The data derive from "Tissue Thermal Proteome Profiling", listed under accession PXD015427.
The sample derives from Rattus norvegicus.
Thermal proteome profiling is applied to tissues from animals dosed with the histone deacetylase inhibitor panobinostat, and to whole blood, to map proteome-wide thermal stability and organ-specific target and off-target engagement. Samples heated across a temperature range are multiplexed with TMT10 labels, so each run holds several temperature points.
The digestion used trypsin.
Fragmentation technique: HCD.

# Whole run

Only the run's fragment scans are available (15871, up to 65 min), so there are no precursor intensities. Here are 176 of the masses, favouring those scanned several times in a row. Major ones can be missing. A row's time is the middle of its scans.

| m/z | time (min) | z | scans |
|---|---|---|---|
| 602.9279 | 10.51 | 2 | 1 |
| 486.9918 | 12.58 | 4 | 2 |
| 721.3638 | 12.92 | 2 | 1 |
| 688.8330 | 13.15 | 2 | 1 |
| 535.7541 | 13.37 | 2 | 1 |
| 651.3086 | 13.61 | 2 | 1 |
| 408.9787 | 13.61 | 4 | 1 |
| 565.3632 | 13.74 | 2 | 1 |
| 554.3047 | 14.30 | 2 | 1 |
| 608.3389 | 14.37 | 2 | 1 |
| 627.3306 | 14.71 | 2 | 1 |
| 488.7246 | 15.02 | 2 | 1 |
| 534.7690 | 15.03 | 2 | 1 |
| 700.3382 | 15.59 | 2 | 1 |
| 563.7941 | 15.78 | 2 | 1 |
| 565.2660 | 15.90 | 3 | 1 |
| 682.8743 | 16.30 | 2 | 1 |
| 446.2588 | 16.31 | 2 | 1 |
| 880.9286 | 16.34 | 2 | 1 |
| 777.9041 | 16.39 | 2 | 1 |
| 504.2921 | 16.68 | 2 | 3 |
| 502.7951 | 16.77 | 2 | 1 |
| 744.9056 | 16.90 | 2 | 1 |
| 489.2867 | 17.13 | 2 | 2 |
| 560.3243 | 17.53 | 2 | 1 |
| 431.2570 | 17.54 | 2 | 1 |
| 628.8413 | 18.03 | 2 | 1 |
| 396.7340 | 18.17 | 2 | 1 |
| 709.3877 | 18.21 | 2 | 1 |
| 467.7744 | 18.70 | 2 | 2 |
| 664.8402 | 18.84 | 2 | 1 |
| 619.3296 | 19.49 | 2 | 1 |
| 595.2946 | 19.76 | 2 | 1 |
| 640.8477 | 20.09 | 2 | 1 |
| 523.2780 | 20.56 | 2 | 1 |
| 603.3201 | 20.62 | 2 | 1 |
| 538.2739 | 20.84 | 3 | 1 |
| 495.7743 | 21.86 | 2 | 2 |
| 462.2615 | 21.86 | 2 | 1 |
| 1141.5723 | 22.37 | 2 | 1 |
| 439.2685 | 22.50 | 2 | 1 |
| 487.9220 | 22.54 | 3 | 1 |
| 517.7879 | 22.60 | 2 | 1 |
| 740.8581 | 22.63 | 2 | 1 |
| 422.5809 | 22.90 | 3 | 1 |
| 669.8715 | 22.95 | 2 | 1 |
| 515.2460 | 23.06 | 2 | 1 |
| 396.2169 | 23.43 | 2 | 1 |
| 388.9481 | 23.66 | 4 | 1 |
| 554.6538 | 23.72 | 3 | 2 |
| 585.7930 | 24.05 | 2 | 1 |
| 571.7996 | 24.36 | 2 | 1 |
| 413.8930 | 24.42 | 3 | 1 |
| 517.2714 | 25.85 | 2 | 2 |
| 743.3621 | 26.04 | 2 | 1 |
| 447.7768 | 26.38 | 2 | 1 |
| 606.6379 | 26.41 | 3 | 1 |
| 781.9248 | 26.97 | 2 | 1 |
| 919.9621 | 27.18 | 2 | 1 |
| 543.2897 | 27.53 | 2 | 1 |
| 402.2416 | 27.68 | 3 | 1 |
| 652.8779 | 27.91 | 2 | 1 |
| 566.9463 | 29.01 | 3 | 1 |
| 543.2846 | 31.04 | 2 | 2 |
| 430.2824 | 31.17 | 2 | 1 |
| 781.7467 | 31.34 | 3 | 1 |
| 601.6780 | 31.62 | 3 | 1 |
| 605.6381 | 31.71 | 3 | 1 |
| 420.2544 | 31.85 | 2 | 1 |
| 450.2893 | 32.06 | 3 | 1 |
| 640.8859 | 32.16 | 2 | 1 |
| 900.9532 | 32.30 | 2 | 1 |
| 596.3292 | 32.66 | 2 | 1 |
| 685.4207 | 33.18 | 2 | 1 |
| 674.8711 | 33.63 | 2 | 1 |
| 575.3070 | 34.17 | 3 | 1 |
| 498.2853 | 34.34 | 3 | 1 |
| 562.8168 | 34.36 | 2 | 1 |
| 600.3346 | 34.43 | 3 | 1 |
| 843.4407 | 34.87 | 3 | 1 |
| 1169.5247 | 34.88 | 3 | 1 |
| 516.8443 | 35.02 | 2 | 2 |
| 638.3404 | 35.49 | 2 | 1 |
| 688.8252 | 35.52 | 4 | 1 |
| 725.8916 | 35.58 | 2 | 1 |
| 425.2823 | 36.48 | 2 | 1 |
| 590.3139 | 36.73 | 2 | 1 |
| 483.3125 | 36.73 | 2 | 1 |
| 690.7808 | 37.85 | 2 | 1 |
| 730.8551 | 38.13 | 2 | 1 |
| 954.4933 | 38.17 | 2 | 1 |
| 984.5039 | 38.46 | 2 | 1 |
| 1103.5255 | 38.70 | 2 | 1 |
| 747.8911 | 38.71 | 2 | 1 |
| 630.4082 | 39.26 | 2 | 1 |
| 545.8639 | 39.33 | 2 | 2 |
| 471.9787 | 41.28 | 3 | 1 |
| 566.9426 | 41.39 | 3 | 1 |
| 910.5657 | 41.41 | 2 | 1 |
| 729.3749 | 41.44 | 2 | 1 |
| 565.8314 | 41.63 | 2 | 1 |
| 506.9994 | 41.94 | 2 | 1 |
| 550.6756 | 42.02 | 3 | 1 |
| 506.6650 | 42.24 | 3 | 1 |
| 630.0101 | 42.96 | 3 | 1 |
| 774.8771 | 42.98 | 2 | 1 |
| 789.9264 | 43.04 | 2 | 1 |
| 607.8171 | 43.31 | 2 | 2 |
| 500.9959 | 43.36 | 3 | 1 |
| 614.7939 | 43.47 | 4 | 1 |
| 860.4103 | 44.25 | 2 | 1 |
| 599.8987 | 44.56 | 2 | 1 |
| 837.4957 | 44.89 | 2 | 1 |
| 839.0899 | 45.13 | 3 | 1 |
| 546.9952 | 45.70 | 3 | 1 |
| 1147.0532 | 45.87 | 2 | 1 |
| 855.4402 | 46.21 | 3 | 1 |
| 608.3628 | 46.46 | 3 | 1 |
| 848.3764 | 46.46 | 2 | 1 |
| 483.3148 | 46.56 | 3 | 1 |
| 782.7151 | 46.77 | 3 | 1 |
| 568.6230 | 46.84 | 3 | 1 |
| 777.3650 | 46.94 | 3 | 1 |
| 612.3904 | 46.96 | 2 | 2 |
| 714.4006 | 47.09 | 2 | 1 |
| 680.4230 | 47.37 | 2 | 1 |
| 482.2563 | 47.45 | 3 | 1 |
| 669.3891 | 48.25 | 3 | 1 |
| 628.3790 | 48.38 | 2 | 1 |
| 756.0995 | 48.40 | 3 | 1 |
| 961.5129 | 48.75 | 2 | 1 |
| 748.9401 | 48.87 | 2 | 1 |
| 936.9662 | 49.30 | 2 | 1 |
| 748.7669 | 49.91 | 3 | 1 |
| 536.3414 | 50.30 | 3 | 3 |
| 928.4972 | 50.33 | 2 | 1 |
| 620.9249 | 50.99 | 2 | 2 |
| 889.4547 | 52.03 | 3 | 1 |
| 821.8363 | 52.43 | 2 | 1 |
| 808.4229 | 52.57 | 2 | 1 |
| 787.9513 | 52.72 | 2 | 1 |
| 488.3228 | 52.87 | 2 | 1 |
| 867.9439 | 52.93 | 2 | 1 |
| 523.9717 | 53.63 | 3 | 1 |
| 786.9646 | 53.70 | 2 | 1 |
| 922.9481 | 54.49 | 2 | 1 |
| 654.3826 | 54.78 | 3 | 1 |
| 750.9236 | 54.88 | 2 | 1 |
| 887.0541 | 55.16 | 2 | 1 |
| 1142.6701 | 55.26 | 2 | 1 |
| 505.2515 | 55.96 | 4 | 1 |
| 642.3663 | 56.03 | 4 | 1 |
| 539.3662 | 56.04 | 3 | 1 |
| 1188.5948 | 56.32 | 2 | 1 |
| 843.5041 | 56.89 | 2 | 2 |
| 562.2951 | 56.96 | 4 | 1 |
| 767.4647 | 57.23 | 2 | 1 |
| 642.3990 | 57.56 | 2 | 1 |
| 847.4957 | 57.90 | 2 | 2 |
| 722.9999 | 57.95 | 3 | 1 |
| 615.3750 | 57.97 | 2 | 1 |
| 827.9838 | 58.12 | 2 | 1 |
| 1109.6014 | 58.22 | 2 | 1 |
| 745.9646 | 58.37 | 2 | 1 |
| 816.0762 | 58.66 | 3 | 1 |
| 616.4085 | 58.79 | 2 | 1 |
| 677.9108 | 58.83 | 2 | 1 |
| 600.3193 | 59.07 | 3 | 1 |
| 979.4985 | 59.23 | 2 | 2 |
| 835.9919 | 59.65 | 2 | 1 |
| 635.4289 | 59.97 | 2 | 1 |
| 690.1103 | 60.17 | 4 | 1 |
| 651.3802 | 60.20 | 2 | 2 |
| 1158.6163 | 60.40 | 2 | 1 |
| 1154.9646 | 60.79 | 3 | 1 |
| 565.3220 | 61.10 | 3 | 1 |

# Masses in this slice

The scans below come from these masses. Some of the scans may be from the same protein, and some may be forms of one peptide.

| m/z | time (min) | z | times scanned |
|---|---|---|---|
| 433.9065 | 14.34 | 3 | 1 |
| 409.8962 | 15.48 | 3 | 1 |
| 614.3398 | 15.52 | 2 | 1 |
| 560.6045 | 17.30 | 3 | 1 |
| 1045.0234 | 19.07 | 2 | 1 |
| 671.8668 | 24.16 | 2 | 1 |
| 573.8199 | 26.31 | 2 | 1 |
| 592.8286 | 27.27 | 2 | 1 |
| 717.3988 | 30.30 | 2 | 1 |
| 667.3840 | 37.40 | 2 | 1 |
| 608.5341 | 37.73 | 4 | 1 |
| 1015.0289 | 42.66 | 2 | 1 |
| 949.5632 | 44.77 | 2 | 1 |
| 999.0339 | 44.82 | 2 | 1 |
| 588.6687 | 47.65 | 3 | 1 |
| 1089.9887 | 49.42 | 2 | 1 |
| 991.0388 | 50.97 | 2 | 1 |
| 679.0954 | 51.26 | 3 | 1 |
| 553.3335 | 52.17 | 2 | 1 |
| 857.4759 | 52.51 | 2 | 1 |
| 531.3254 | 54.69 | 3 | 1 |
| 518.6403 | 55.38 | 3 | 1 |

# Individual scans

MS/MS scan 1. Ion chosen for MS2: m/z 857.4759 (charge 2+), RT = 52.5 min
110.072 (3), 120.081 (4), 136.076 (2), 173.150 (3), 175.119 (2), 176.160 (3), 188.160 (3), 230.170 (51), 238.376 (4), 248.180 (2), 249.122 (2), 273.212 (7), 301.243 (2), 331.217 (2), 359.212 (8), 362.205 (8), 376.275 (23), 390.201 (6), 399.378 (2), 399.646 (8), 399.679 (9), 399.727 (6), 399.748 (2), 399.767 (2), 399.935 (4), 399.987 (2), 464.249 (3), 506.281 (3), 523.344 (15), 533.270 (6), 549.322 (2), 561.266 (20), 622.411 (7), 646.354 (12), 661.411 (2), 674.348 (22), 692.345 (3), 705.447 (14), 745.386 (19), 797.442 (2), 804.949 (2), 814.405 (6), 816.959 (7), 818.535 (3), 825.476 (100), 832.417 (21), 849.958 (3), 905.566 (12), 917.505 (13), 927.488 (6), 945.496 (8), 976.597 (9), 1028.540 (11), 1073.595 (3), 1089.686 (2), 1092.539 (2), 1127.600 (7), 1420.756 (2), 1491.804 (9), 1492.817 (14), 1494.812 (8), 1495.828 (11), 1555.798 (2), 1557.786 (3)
Fragment assignments: 120.081: imm. F; 230.170: cleaved tag; 362.205: a1; 376.275: y1; 390.201: b1; 523.344: y2; 533.270: a3; 561.266: b3; 622.411: y3; 646.354: a4; 674.348: b4; 705.447: y4-CH4SO; 745.386: b5; 814.405: b6-H2O; 818.535: y5-CH4SO; 825.476: precursor-CH4SO++; 832.417: b6; 905.566: y6-CH4SO; 917.505: a7; 927.488: b7-H2O; 945.496: b7; 976.597: y7-CH4SO; 1028.540: b8-CH4SO; 1089.686: y8-CH4SO; 1092.539: b8; 1127.600: b9-CH4SO
Peptide call: (tmt)-C(cam)GNIASIM(ox)VFK(tmt) (high, 99%)

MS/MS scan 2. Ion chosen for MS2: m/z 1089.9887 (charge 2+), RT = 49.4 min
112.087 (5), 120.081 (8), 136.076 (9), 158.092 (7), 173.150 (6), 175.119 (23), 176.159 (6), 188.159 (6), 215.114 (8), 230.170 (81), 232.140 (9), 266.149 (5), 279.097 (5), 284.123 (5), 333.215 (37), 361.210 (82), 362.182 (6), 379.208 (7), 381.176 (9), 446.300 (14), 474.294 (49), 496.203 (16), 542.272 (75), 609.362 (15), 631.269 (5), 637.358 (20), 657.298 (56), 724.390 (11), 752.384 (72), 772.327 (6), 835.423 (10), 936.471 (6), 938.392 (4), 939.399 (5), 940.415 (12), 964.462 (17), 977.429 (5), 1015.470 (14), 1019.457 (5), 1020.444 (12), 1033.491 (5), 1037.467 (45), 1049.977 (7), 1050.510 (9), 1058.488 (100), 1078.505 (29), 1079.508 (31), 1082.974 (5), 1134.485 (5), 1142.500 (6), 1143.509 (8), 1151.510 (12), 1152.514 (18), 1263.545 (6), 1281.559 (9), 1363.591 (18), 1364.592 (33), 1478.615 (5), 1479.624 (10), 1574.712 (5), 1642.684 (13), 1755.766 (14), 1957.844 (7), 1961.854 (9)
Fragment assignments: 112.087: imm. R-NH3; 120.081: imm. F; 136.076: imm. Y; 158.092: y1-NH3; 175.119: y1; 215.114: y2-NH3; 230.170: cleaved tag; 232.140: y2; 266.149: int(PPA); 279.097: int(YD); 284.123: int(PAD); 333.215: a1; 361.210: b1; 362.182: y3-NH3; 379.208: y3; 381.176: int(PPAD); 446.300: a2; 474.294: b2; 496.203: int(PPADD); 542.272: y4; 609.362: a3; 637.358: b3; 657.298: y5; 724.390: a4; 752.384: b4; 772.327: y6; 835.423: b5-CH4SO; 940.415: y8; 964.462: b6-CH4SO; 1019.457: y9-H2O; 1020.444: y9-NH3; 1037.467: y9; 1078.505: b7-CH4SO; 1079.508: b7-CH4SO M+1; 1134.485: y10-NH3; 1142.500: b7; 1143.509: b7 M+1; 1151.510: y10; 1363.591: y12-CH4SO; 1478.615: y13-CH4SO
Peptide call: (tmt)-MLYDM(ox)ENPPADDYFGR (high, 99%)

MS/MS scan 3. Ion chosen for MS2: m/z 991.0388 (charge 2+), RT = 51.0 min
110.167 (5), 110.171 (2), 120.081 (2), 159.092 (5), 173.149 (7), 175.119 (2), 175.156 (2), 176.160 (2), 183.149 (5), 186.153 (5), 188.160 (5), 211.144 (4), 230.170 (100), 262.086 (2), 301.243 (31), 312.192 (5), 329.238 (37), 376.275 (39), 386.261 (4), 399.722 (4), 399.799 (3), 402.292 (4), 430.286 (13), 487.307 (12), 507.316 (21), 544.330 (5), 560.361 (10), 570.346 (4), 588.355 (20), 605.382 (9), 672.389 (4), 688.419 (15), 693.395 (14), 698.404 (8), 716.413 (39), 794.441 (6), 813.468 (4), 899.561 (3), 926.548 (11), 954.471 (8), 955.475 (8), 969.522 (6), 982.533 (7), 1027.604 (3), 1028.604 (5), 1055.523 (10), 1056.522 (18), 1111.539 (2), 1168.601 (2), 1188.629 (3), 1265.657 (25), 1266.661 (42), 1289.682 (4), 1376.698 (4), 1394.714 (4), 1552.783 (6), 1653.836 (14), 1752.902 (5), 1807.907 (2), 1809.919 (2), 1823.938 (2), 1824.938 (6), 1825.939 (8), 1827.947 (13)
Fragment assignments: 159.092: imm. W; 183.149: int(PI-CO); 211.144: int(PI); 230.170: cleaved tag; 262.086: int(TC(cam)); 301.243: a1; 312.192: int(PIT); 329.238: b1; 376.275: y1; 402.292: a2; 430.286: b2; 487.307: b3; 507.316: y2; 560.361: a4; 570.346: b4-H2O; 588.355: b4; 688.419: a5; 693.395: y3; 698.404: b5-H2O; 716.413: b5; 794.441: y4; 813.468: b6; 926.548: b7; 954.471: y5; 955.475: y5 M+1; 1027.604: b8; 1055.523: y6; 1168.601: y7; 1265.657: y8; 1376.698: y9-NH3
Peptide call: (tmt)-VTGTQPITC(cam)TWMK(tmt) (high, 99%)

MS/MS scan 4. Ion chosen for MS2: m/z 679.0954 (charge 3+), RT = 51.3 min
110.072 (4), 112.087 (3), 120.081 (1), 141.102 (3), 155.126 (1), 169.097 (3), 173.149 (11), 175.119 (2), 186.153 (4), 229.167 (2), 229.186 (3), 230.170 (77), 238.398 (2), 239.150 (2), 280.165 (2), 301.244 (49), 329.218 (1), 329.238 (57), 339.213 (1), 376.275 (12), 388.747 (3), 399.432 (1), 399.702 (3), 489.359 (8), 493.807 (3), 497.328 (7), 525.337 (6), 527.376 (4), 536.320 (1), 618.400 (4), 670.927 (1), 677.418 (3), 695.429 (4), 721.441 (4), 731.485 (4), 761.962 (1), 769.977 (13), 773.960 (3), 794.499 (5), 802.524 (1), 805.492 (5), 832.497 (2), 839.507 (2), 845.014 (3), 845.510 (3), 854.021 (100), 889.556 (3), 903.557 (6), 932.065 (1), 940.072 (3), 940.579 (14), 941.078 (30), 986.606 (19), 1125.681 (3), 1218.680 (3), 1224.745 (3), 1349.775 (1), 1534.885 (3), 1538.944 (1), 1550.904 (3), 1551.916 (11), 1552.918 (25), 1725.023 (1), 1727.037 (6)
Fragment assignments: 112.087: imm. R-NH3; 141.102: int(PA-CO); 169.097: int(PA); 230.170: cleaved tag; 301.244: a1; 329.238: b1; 376.275: y1; 489.359: y2; 493.807: y7++; 497.328: b3; 525.337: b8++; 618.400: y3; 670.927: y10++; 677.418: b5-H2O; 695.429: b5; 731.485: y4; 769.977: y12++; 773.960: b13++; 794.499: b6; 802.524: y5; 805.492: y13++; 845.014: y14-H2O++; 845.510: y14-NH3++; 854.021: y14++; 889.556: y6; 986.606: y7; 1125.681: y8-NH3; 1224.745: y9-NH3; 1538.944: y12
Peptide call: (tmt)-VPAPTVVRPSALELK(tmt) (high, 99%)

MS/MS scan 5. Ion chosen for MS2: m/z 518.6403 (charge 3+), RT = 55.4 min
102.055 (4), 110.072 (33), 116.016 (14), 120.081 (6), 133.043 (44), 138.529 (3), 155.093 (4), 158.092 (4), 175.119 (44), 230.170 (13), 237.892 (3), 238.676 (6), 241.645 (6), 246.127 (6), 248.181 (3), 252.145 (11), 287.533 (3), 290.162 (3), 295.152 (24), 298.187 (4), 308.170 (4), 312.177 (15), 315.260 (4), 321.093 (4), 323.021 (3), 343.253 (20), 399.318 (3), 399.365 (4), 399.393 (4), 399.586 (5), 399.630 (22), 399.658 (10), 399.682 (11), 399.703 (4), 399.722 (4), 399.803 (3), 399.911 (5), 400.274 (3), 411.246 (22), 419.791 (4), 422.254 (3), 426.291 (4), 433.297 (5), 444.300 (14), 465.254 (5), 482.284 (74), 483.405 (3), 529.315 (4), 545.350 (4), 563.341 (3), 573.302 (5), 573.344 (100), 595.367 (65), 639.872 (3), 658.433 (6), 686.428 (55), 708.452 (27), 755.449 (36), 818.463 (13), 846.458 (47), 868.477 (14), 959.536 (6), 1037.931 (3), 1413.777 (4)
Fragment assignments: 102.055: imm. E; 110.072: imm. H; 133.043: imm. C(cam); 158.092: y1-NH3; 175.119: y1; 230.170: cleaved tag; 241.645: y4++; 295.152: y2-NH3; 298.187: y5++; 308.170: int(AVH); 312.177: y2; 315.260: a1; 343.253: b1; 411.246: y3; 426.291: b2-H2O; 444.300: b2; 465.254: y4-NH3; 482.284: y4; 545.350: a3; 573.344: b3; 595.367: y5; 658.433: a4; 686.428: b4; 708.452: y6; 818.463: a5; 846.458: b5; 868.477: y7; 959.536: b6
Peptide call: (tmt)-ITELC(cam)LLAVHR (high, 99%)

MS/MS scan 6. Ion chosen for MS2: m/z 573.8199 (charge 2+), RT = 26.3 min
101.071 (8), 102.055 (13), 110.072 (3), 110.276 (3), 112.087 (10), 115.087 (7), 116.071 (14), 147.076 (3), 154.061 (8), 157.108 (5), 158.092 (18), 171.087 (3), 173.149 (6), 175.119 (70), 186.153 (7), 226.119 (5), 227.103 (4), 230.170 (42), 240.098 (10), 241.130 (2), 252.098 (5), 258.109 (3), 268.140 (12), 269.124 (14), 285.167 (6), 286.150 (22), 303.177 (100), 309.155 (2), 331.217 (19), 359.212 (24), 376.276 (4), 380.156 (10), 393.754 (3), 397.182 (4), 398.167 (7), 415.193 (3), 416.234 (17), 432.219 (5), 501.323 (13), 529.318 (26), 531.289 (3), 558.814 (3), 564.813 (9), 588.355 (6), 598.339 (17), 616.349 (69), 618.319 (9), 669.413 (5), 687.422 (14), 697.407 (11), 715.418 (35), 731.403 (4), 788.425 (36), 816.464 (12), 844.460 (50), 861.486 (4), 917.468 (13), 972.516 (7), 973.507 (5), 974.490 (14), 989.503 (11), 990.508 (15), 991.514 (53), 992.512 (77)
Fragment assignments: 101.071: imm. Q; 102.055: imm. E; 112.087: imm. R-NH3; 157.108: y1-H2O; 158.092: y1-NH3; 175.119: y1; 230.170: cleaved tag; 240.098: int(EQ-H2O); 258.109: int(EQ); 285.167: y2-H2O; 286.150: y2-NH3; 303.177: y2; 331.217: a1; 359.212: b1; 415.193: y3-NH3; 416.234: b2; 432.219: y3; 501.323: a3; 529.318: b3; 531.289: y4; 564.813: precursor-H2O++; 588.355: a4; 598.339: b4-H2O; 616.349: b4; 618.319: y5; 687.422: a5; 697.407: b5-H2O; 715.418: b5; 731.403: y6; 788.425: y7; 816.464: a6; 844.460: b6; 972.516: b7
Peptide call: (tmt)-EGLSVEQR (high, 99%)

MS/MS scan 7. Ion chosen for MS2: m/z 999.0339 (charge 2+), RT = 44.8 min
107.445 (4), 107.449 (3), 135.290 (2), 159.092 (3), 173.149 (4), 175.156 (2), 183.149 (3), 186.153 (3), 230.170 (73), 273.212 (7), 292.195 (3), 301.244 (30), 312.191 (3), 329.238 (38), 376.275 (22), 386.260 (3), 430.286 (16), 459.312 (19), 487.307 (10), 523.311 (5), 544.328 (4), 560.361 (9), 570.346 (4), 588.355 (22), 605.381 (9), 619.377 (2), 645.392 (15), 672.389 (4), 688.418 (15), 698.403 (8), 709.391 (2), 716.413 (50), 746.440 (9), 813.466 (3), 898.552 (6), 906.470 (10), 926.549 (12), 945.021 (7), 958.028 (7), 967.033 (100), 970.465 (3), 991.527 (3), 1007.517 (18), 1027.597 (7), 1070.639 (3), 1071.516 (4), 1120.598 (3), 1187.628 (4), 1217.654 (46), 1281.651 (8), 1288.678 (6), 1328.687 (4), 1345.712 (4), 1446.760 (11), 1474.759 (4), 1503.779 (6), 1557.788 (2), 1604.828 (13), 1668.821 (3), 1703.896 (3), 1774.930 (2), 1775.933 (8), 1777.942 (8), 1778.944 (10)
Compared with scan 3, this peptide measures about 15.99 Da heavier. Shared peaks include scan 3's b2, b3, b4, b5, b6, b7, b8 and y1. Shifted by that mass: scan 3's y2 to 523.311, y3 to 709.391, y5 to 970.465, y6 to 1071.516, y8 to 1281.651.
Fragment assignments: 159.092: imm. W; 230.170: cleaved tag; 301.244: a1; 312.191: int(PIT); 329.238: b1; 376.275: y1; 430.286: b2; 459.312: a3; 487.307: b3; 523.311: y2; 560.361: a4; 570.346: b4-H2O; 588.355: b4; 645.392: y3-CH4SO; 688.418: a5; 698.403: b5-H2O; 709.391: y3; 716.413: b5; 746.440: y4-CH4SO; 813.466: b6; 898.552: a7; 906.470: y5-CH4SO; 926.549: b7; 967.033: precursor-CH4SO++; 970.465: y5; 1007.517: y6-CH4SO; 1027.597: b8; 1071.516: y6; 1120.598: y7-CH4SO; 1187.628: b9; 1217.654: y8-CH4SO; 1281.651: y8; 1288.678: b10; 1345.712: y9-CH4SO; 1446.760: a11; 1474.759: b11; 1503.779: y11-CH4SO; 1557.788: b12-CH4SO; 1604.828: y12-CH4SO; 1668.821: y12
Peptide call: (tmt)-VTGTQPITC(cam)TWM(ox)K(tmt) (high, 99%)

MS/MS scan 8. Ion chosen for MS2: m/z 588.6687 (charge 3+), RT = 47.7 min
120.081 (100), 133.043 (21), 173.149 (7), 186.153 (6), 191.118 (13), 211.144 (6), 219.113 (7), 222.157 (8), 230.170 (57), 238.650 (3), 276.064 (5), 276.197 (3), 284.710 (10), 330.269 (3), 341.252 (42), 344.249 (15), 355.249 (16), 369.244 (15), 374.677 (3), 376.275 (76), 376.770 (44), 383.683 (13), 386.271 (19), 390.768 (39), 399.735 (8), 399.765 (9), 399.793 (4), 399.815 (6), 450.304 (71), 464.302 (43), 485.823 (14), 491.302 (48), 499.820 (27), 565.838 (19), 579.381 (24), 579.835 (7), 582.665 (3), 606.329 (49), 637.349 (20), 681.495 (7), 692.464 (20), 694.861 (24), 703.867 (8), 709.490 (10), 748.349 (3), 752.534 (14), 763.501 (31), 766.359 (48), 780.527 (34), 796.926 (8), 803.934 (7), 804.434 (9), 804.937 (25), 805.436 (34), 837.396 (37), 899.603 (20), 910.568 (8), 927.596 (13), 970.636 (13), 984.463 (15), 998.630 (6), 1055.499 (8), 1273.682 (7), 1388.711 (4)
Fragment assignments: 120.081: imm. F; 133.043: imm. C(cam); 191.118: int(AF-CO); 211.144: int(PL); 219.113: int(AF); 230.170: cleaved tag; 276.064: int(C(cam)D); 355.249: b4++; 374.677: y4-H2O++; 376.275: y1; 383.683: y4++; 386.271: b1; 390.768: b5++; 464.302: b6++; 491.302: y2; 499.820: b7++; 579.381: b3-NH3; 579.835: b8++; 582.665: precursor-H2O+++; 606.329: y3; 637.349: b9++; 681.495: a4; 692.464: b4-NH3; 694.861: b10++; 709.490: b4; 748.349: y4-H2O; 752.534: a5; 763.501: b5-NH3; 766.359: y4; 780.527: b5; 837.396: y5; 899.603: a6; 910.568: b6-NH3; 927.596: b6; 970.636: a7; 984.463: y6; 998.630: b7; 1055.499: y7; 1273.682: b9; 1388.711: b10
Peptide call: (tmt)-RPLLAFAC(cam)DDK(tmt) (high, 99%)

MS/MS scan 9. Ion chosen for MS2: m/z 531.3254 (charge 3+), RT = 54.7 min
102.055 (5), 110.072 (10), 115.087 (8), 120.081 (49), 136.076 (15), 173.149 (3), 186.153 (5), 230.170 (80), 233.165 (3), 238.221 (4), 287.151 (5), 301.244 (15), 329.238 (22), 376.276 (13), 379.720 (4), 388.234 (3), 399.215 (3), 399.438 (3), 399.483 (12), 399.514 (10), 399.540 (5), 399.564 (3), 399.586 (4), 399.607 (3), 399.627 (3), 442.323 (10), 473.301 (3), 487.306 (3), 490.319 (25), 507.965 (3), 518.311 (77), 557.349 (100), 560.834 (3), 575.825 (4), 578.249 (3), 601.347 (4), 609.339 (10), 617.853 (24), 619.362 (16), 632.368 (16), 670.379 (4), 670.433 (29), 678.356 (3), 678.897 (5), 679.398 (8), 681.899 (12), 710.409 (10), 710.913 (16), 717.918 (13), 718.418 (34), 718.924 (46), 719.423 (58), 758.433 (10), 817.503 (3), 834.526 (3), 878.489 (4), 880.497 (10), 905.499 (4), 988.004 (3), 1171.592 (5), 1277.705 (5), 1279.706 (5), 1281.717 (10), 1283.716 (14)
Fragment assignments: 102.055: imm. E; 120.081: imm. F; 230.170: cleaved tag; 301.244: a1; 329.238: b1; 376.276: y1; 379.720: y4-NH3++; 388.234: y4++; 442.323: b2; 487.306: b6++; 490.319: y2; 518.311: y6++; 557.349: b3; 575.825: y7++; 601.347: y3-H2O; 619.362: y3; 632.368: y8++; 670.433: b4; 758.433: y4-NH3; 817.503: b5; 905.499: y5-NH3
Peptide call: (tmt)-VLDIFRENK(tmt) (high, 99%)

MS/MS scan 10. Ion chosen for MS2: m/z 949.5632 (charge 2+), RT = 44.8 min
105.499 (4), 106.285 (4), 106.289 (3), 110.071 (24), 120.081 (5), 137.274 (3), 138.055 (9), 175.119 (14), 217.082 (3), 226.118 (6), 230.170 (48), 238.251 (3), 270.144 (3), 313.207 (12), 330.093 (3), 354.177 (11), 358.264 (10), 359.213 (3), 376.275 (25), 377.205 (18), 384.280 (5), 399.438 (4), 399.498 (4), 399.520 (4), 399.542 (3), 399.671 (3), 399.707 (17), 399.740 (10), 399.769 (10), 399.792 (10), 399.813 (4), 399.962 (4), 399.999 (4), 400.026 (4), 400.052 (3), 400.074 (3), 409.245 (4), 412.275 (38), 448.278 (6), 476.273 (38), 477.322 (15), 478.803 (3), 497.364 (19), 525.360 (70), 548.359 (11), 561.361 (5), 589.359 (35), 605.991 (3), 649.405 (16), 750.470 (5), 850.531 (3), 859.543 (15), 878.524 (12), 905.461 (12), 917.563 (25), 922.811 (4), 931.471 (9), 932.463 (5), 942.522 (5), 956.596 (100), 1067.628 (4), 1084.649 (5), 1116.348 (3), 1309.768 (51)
Fragment assignments: 226.118: int(PQ); 230.170: cleaved tag; 354.177: int(PQQ); 358.264: y1-H2O; 376.275: y1; 377.205: b1; 409.245: int(PPLT); 412.275: b2-CH4SO; 448.278: a2; 476.273: b2; 477.322: y2; 478.803: y7++; 525.360: b3-CH4SO; 548.359: y3; 561.361: a3; 589.359: b3; 649.405: y4; 750.470: b5-CH4SO; 859.543: y6; 878.524: b6-CH4SO; 917.563: precursor-CH4SO++; 942.522: b6; 956.596: y7; 1067.628: y8-NH3; 1084.649: y8; 1309.768: y10
Peptide call: (tmt)-M(ox)VIPQQPPLTATK(tmt) (high, 99%)

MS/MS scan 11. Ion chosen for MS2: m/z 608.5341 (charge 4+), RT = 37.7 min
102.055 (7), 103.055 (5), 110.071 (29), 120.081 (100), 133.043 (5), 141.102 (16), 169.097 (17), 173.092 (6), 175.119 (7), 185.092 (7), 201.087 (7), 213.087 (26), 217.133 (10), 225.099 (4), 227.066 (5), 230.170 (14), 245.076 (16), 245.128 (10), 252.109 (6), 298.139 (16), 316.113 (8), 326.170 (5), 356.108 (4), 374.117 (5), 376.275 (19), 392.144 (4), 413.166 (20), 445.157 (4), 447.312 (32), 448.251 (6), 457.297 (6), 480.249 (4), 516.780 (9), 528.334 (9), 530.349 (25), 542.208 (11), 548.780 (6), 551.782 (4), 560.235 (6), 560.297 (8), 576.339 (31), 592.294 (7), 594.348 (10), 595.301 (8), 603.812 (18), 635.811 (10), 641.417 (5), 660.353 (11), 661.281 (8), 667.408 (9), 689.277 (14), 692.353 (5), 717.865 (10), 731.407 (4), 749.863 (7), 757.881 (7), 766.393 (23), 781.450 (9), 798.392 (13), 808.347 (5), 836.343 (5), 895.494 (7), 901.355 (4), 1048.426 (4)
Fragment assignments: 102.055: imm. E; 110.071: imm. H; 120.081: imm. F; 217.133: a2; 230.170: cleaved tag; 245.128: b2; 298.139: int(PAE); 316.113: int(AED); 326.170: int(PDL); 356.108: int(EDE-H2O); 374.117: int(EDE); 376.275: y1; 392.144: int(DEF); 413.166: int(PAED); 445.157: int(AEDE); 447.312: y2; 448.251: y6-CH4SO++; 480.249: y6++; 516.780: y7-CH4SO++; 530.349: y3-CH4SO; 542.208: int(PAEDE); 548.780: y7++; 560.235: b5; 560.297: y8-CH4SO++; 576.339: y3-H2O; 592.294: y8++; 594.348: y3; 603.812: y9-CH4SO++; 635.811: y9++; 660.353: y10-CH4SO++; 661.281: a6; 667.408: y4-CH4SO; 689.277: b6; 692.353: y10++; 717.865: y11-CH4SO++; 731.407: y4; 749.863: y11++; 766.393: y12-CH4SO++; 781.450: y5-CH4SO; 798.392: y12++; 808.347: a7; 836.343: b7; 895.494: y6-CH4SO; 1048.426: b9
Peptide call: FPAEDEFPDLSSHNNHM(ox)AK(tmt) (high, 98%)

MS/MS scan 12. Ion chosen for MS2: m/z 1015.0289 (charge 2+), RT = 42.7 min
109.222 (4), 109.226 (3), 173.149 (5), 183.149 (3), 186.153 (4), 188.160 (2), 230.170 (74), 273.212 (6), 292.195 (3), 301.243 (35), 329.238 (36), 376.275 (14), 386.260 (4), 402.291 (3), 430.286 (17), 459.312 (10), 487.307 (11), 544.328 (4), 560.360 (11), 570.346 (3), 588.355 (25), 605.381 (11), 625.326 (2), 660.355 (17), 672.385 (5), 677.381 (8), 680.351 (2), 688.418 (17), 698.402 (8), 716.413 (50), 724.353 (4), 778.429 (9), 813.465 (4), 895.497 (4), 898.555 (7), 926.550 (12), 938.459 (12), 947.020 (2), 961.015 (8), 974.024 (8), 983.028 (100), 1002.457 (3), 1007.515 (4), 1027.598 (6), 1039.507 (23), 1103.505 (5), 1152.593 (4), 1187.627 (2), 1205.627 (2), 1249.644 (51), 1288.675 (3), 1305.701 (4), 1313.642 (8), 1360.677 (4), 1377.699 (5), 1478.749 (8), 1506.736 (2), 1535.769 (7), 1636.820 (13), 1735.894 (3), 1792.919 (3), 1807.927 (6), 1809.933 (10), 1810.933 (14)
Compared with scan 7, the neutral mass is about 31.99 Da heavier. Shared peaks include that scan's b4, b5, b6, b7, b8, b9, b10 and y1. Shifted by that mass: scan 7's b11 to 1506.736, y5 to 1002.457, y6 to 1103.505, y8 to 1313.642.
Fragment assignments: 230.170: cleaved tag; 301.243: a1; 329.238: b1; 376.275: y1; 402.291: a2; 430.286: b2; 459.312: a3; 487.307: b3; 560.360: a4; 570.346: b4-H2O; 588.355: b4; 677.381: y3-CH4SO; 688.418: a5; 698.402: b5-H2O; 716.413: b5; 724.353: y3-NH3; 778.429: y4-CH4SO; 813.465: b6; 898.555: a7; 926.550: b7; 938.459: y5-CH4SO; 983.028: precursor-CH4SO++; 1002.457: y5; 1027.598: b8; 1039.507: y6-CH4SO; 1103.505: y6; 1152.593: y7-CH4SO; 1187.627: b9; 1249.644: y8-CH4SO; 1288.675: b10; 1313.642: y8; 1377.699: y9-CH4SO; 1478.749: a11; 1506.736: b11; 1535.769: y11-CH4SO; 1636.820: y12-CH4SO
Peptide call: (tmt)-VTGTQPITC(cam)TW(diox)M(ox)K(tmt) (fairly high, 90%)

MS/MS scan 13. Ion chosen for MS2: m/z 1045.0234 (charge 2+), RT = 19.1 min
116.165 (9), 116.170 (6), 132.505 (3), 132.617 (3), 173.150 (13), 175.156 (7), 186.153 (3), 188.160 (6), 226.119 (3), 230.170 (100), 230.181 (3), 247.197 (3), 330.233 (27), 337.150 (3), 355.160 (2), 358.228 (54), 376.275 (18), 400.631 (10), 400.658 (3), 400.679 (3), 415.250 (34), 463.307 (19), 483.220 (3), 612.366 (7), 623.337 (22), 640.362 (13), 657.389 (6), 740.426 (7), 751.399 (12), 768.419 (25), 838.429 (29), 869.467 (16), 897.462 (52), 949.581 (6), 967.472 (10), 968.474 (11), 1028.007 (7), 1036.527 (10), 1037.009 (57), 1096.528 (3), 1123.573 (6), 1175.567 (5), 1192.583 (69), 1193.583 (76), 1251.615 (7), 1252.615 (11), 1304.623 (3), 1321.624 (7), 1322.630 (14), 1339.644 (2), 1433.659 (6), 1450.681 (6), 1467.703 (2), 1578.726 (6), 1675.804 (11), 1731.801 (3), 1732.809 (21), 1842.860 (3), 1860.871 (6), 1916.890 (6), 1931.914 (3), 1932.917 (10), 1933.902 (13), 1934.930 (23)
Fragment assignments: 226.119: int(PQ); 230.170: cleaved tag; 330.233: a1; 337.150: int(QEP-H2O); 355.160: int(QEP); 358.228: b1; 376.275: y1; 415.250: b2; 463.307: y2; 483.220: int(PQQE); 612.366: a4; 623.337: y3; 640.362: b4; 740.426: a5; 751.399: y4; 768.419: b5; 838.429: y5; 869.467: a6; 897.462: b6; 967.472: y6; 968.474: y6 M+1; 1192.583: y8; 1193.583: y8 M+1; 1251.615: b9; 1321.624: y9; 1731.801: y13
Peptide call: (tmt)-QGPQQEPQESQC(cam)SK(tmt) (high, 99%)

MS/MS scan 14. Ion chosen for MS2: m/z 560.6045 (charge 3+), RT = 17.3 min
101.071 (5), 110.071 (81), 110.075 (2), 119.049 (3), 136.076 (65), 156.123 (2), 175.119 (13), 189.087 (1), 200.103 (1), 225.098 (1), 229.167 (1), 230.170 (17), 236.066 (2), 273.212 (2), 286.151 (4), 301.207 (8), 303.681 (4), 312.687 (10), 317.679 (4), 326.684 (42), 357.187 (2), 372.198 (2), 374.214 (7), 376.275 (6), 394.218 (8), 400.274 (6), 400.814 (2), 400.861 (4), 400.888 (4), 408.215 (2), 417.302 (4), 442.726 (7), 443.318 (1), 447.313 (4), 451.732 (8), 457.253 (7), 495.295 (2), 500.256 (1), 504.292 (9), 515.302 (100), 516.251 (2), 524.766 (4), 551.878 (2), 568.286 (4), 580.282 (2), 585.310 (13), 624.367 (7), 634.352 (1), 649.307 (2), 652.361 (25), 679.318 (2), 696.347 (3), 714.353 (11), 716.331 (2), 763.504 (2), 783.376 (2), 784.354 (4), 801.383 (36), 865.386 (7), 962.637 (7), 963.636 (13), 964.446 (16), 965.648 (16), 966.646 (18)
Fragment assignments: 101.071: imm. Q; 110.071: imm. H; 136.076: imm. Y; 175.119: y1; 200.103: int(AQ); 230.170: cleaved tag; 273.212: a1; 286.151: y2-NH3; 301.207: b1; 317.679: b4-H2O++; 326.684: b4++; 357.187: y3-NH3; 374.214: y3; 400.274: b2; 408.215: b5++; 442.726: b6-H2O++; 451.732: b6++; 457.253: y4-CH4SO; 515.302: b3; 516.251: b7++; 580.282: b8++; 585.310: y5-CH4SO; 624.367: a4; 634.352: b4-H2O; 649.307: y5; 652.361: b4; 714.353: y6-CH4SO; 801.383: y7-CH4SO; 865.386: y7; 964.446: y8-CH4SO
Peptide call: (tmt)-AVDHYSEQM(ox)AQR (high, 99%)

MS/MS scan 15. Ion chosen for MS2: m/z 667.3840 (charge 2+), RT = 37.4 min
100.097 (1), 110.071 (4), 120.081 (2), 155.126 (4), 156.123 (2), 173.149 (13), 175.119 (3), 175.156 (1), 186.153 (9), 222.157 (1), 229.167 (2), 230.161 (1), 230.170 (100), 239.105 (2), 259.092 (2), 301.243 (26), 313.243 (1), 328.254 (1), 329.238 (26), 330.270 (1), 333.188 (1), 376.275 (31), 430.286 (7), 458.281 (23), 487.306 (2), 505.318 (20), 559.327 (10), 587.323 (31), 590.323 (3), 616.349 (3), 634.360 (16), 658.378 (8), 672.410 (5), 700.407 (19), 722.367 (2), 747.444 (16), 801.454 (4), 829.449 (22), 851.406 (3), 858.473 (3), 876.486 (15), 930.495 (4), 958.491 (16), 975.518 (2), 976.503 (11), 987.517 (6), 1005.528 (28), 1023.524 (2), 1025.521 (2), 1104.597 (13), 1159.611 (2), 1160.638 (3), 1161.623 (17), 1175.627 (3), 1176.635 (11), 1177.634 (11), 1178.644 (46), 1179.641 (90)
Fragment assignments: 230.170: cleaved tag; 259.092: int(EE); 301.243: a1; 329.238: b1; 376.275: y1; 430.286: a2; 458.281: b2; 487.306: y2-H2O; 505.318: y2; 559.327: a3; 587.323: b3; 616.349: y3-H2O; 634.360: y3; 658.378: precursor-H2O++; 672.410: a4; 700.407: b4; 747.444: y4; 801.454: a5; 829.449: b5; 858.473: y5-H2O; 876.486: y5; 930.495: a6; 958.491: b6; 987.517: y6-H2O; 1005.528: y6
Peptide call: (tmt)-VEELEEK(tmt) (high, 99%)

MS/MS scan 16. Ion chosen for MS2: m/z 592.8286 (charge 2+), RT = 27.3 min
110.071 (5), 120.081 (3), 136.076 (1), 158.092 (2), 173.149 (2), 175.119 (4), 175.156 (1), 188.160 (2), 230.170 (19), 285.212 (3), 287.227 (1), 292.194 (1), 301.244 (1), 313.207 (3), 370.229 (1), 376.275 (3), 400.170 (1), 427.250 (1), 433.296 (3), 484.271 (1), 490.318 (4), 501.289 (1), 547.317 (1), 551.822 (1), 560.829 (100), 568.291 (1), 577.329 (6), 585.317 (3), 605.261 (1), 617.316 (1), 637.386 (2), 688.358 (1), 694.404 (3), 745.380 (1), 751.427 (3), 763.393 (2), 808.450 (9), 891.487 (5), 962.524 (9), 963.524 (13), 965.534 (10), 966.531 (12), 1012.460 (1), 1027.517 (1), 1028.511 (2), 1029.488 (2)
Fragment assignments: 120.081: imm. F; 230.170: cleaved tag; 370.229: b2-CH4SO; 376.275: y1; 427.250: b3-CH4SO; 433.296: y2; 484.271: b4-CH4SO; 490.318: y3; 560.829: precursor-CH4SO++; 637.386: y4; 688.358: b6-CH4SO; 694.404: y5; 745.380: b7-CH4SO; 751.427: y6; 808.450: y7
Peptide call: (tmt)-M(ox)GGGFGGK(tmt) (fairly high, 90%)

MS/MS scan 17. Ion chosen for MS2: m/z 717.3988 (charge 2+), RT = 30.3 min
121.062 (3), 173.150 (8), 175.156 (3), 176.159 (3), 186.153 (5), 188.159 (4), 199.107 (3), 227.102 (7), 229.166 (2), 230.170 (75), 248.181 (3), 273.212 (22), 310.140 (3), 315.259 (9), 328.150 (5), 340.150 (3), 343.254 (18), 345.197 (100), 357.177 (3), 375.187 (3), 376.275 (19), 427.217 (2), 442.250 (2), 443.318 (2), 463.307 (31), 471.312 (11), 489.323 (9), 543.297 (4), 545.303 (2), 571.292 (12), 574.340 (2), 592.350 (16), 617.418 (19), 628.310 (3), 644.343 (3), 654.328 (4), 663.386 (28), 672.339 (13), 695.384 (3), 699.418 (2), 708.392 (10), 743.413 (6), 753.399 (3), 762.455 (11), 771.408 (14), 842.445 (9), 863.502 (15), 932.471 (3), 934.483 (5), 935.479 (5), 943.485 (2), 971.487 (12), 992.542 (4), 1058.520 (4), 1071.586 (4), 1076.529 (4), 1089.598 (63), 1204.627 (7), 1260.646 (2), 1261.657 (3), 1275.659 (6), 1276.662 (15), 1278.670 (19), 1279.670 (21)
Fragment assignments: 199.107: int(PE-CO); 227.102: int(PE); 230.170: cleaved tag; 310.140: int(PET-H2O); 328.150: int(PET); 345.197: b1; 376.275: y1; 427.217: int(PETV); 442.250: b2; 463.307: y2; 543.297: a3; 545.303: y8++; 571.292: b3; 574.340: y3-H2O; 592.350: y3; 644.343: a4; 654.328: b4-H2O; 663.386: y4; 672.339: b4; 708.392: precursor-H2O++; 743.413: a5; 753.399: b5-H2O; 762.455: y5; 771.408: b5; 842.445: b6; 863.502: y6; 971.487: b7; 992.542: y7; 1058.520: b8; 1071.586: y8-H2O; 1089.598: y8
Peptide call: (tmt)-DPETVAESK(tmt) (high, 99%)

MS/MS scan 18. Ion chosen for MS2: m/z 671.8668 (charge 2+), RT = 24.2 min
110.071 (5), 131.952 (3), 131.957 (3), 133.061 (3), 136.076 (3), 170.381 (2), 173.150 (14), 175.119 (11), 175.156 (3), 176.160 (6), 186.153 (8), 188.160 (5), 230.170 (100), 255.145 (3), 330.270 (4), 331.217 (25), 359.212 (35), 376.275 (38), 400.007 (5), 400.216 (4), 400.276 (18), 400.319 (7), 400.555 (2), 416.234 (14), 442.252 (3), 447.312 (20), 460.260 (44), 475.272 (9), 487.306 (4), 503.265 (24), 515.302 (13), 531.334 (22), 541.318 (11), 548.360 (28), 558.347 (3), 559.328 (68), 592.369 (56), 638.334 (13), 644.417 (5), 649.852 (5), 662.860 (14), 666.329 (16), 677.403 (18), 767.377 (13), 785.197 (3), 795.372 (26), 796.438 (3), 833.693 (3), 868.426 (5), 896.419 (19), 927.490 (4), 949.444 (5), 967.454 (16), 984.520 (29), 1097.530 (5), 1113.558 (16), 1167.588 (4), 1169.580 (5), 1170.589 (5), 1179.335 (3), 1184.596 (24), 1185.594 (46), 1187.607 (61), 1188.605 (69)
Fragment assignments: 136.076: imm. Y; 230.170: cleaved tag; 331.217: a1; 359.212: b1; 376.275: y1; 416.234: b2; 447.312: y2; 475.272: a3; 503.265: b3; 531.334: y3-NH3; 548.360: y3; 638.334: a4; 662.860: precursor-H2O++; 666.329: b4; 677.403: y4; 767.377: a5; 795.372: b5; 868.426: a6; 896.419: b6; 927.490: y6; 949.444: b7-H2O; 967.454: b7; 984.520: y7
Peptide call: (tmt)-EGSYETAK(tmt) (high, 99%)

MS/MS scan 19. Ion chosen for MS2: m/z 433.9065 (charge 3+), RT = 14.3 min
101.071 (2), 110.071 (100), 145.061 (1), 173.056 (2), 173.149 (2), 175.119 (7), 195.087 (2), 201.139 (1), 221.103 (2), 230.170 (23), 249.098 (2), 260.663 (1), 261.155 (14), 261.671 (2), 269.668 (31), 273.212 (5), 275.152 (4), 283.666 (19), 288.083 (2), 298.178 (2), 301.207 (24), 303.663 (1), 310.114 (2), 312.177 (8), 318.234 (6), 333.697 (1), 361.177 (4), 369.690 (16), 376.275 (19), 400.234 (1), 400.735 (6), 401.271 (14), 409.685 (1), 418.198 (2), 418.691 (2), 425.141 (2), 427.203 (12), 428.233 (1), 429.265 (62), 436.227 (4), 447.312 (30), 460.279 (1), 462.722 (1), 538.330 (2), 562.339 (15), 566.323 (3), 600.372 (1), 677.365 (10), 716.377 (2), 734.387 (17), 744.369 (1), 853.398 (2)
Fragment assignments: 101.071: imm. Q; 110.071: imm. H; 145.061: int(GD-CO); 173.056: int(GD); 195.087: int(HG); 230.170: cleaved tag; 273.212: a1; 275.152: b3-NH3++; 283.666: b3++; 288.083: int(GDN(deam)); 301.207: b1; 303.663: b4-NH3++; 310.114: int(HGD); 312.177: b4++; 361.177: b5-NH3++; 369.690: b5++; 376.275: y1; 401.271: a2; 418.198: b6-H2O++; 418.691: b6-NH3++; 425.141: int(HGDN(deam)); 427.203: b6++; 428.233: precursor-NH3+++; 429.265: b2; 436.227: y6++; 447.312: y2; 462.722: b7++; 538.330: a3; 562.339: y3; 566.323: b3; 677.365: y4; 716.377: y5-H2O; 734.387: y5; 853.398: b6
Peptide call: (tmt)-AQHGDN(deam)AK(tmt) (high, 99%)

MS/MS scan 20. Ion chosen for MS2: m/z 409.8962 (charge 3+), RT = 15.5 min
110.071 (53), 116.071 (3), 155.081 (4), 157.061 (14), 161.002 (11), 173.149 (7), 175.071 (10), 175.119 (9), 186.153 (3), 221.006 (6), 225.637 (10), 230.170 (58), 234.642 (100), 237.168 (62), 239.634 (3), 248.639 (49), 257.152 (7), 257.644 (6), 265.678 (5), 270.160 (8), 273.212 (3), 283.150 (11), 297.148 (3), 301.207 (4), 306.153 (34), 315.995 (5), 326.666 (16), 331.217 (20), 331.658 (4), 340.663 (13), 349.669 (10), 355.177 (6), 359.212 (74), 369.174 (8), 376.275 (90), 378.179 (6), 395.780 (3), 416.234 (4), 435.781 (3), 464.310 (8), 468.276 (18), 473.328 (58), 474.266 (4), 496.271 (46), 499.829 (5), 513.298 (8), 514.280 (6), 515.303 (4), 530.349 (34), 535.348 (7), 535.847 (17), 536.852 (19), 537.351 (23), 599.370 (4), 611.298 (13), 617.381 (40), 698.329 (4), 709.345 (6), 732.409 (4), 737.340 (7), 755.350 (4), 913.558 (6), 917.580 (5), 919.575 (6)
Fragment assignments: 110.071: imm. H; 155.081: int(GP); 230.170: cleaved tag; 237.168: y2++; 239.634: b2-H2O++; 248.639: b2++; 265.678: y3++; 297.148: b3-H2O++; 306.153: b3++; 331.217: a1; 340.663: b4-H2O++; 349.669: b4++; 359.212: b1; 369.174: b5-H2O++; 376.275: y1; 378.179: b5++; 468.276: a2; 473.328: y2; 496.271: b2; 530.349: y3; 599.370: y4-H2O; 611.298: b3; 617.381: y4; 698.329: b4; 732.409: y5; 737.340: b5-H2O; 755.350: b5
Peptide call: (tmt)-EHN(deam)SGPK(tmt) (high, 99%)

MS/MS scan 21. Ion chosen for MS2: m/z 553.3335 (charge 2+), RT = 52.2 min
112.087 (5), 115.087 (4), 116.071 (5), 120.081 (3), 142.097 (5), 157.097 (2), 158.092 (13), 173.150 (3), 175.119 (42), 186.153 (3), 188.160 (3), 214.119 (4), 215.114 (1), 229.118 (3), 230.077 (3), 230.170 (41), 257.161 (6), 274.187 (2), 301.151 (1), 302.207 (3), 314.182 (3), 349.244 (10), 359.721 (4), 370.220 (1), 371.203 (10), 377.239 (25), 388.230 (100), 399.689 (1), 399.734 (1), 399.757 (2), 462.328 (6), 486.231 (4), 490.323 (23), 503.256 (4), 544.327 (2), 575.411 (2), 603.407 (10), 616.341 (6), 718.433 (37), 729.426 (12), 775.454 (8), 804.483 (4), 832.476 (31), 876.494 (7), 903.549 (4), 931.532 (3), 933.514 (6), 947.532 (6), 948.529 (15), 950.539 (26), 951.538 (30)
Fragment assignments: 112.087: imm. R-NH3; 120.081: imm. F; 157.097: int(GV); 158.092: y1-NH3; 175.119: y1; 214.119: int(GGV); 229.118: int(LD); 230.077: int(DGG); 230.170: cleaved tag; 257.161: y2-NH3; 274.187: y2; 314.182: y3-NH3; 349.244: a1; 370.220: y4-H2O; 371.203: y4-NH3; 377.239: b1; 388.230: y4; 462.328: a2; 486.231: y5-NH3; 490.323: b2; 503.256: y5; 544.327: precursor-H2O++; 575.411: a3; 603.407: b3; 616.341: y6; 718.433: b4; 729.426: y7; 775.454: b5; 804.483: a6; 832.476: b6
Peptide call: (tmt)-FLLDGGVR (high, 99%)

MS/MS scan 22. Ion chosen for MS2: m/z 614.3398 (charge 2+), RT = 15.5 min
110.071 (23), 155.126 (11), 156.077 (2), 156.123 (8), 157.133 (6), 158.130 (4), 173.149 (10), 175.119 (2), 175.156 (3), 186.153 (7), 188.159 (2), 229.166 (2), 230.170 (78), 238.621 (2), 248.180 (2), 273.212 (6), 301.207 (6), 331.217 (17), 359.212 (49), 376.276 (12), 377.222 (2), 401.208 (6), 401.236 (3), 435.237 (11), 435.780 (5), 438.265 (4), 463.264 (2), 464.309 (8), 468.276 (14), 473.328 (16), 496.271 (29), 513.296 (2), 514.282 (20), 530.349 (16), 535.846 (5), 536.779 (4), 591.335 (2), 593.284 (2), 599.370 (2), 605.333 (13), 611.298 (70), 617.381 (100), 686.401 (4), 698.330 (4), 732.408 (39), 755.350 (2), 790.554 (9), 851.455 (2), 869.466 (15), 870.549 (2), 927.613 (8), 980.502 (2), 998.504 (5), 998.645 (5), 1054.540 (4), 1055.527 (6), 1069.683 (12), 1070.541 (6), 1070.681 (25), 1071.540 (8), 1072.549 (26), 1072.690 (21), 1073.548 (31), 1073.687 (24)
Same neutral mass as scan 20, at another charge and at about the same time. Recurring here: scan 20's b3, b4, b5, y1, y2, y3, y4 and y5.
Fragment assignments: 110.071: imm. H; 230.170: cleaved tag; 331.217: a1; 359.212: b1; 376.276: y1; 435.237: y6++; 468.276: a2; 473.328: y2; 496.271: b2; 530.349: y3; 593.284: b3-H2O; 599.370: y4-H2O; 605.333: precursor-H2O++; 611.298: b3; 617.381: y4; 698.330: b4; 732.408: y5; 755.350: b5; 851.455: y6-H2O; 869.466: y6
Peptide call: (tmt)-EHN(deam)SGPK(tmt) (high, 99%)

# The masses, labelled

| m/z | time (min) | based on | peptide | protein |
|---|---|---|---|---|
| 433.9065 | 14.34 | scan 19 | (tmt)-AQHGDN(deam)AK(tmt) | Xdh |
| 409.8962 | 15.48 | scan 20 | (tmt)-EHN(deam)SGPK(tmt) | Suclg1 |
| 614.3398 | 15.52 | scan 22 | (tmt)-EHN(deam)SGPK(tmt) | Suclg1 |
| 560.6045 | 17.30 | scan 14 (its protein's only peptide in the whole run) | (tmt)-AVDHYSEQM(ox)AQR | Abcg3 (rests on one peptide) |
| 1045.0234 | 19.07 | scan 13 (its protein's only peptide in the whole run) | (tmt)-QGPQQEPQESQC(cam)SK(tmt) | Rarres2 (rests on one peptide) |
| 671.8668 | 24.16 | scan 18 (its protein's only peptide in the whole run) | (tmt)-EGSYETAK(tmt) | Notch1 (rests on one peptide) |
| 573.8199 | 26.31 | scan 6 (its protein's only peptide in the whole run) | (tmt)-EGLSVEQR | Fto (rests on one peptide) |
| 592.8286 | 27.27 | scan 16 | (tmt)-M(ox)GGGFGGK(tmt) | Xdh |
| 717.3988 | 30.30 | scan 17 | (tmt)-DPETVAESK(tmt) | Mylk |
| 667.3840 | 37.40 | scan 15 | (tmt)-VEELEEK(tmt) | Fmnl1 |
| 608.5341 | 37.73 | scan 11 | FPAEDEFPDLSSHNNHM(ox)AK(tmt) | Ckb |
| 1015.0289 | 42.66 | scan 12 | (tmt)-VTGTQPITC(cam)TW(diox)M(ox)K(tmt) | Mylk |
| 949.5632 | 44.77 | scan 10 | (tmt)-M(ox)VIPQQPPLTATK(tmt) | Lpp |
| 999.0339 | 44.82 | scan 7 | (tmt)-VTGTQPITC(cam)TWM(ox)K(tmt) | Mylk |
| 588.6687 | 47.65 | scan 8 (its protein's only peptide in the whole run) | (tmt)-RPLLAFAC(cam)DDK(tmt) | Thoc3 (rests on one peptide) |
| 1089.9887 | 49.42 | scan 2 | (tmt)-MLYDM(ox)ENPPADDYFGR | Lpp |
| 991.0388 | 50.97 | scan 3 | (tmt)-VTGTQPITC(cam)TWMK(tmt) | Mylk |
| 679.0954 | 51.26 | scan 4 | (tmt)-VPAPTVVRPSALELK(tmt) | Fmnl1 |
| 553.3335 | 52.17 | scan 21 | (tmt)-FLLDGGVR | Mylk |
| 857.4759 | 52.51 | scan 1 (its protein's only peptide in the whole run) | (tmt)-C(cam)GNIASIM(ox)VFK(tmt) | Ppp6c (rests on one peptide) |
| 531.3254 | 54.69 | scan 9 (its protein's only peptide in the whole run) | (tmt)-VLDIFRENK(tmt) | Samhd1 (rests on one peptide) |
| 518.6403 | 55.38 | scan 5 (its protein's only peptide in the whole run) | (tmt)-ITELC(cam)LLAVHR | Trex1 (rests on one peptide) |

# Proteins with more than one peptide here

- Scans 2 and 10: 2 peptides of Lipoma-preferred partner homolog (Lpp, Q5XI07). These scans cover residues 165-177 and 420-435 of its 632 residues.
- Scans 3, 7, 12, 17 and 21: 3 peptides of Myosin light chain kinase, smooth muscle (Mylk, D3ZFU9). These scans cover residues 88-95, 285-293 and 1304-1316 of its 1961 residues.
- Scans 4 and 15: 2 peptides of Formin-like 1 (Fmnl1, A0A8I5ZYX6). These scans cover residues 470-491 of its 1097 residues.
- Scans 16 and 19: 2 peptides of Xanthine dehydrogenase/oxidase (Xdh, P22985). These scans cover residues 794-801 and 1283-1290 of its 1331 residues.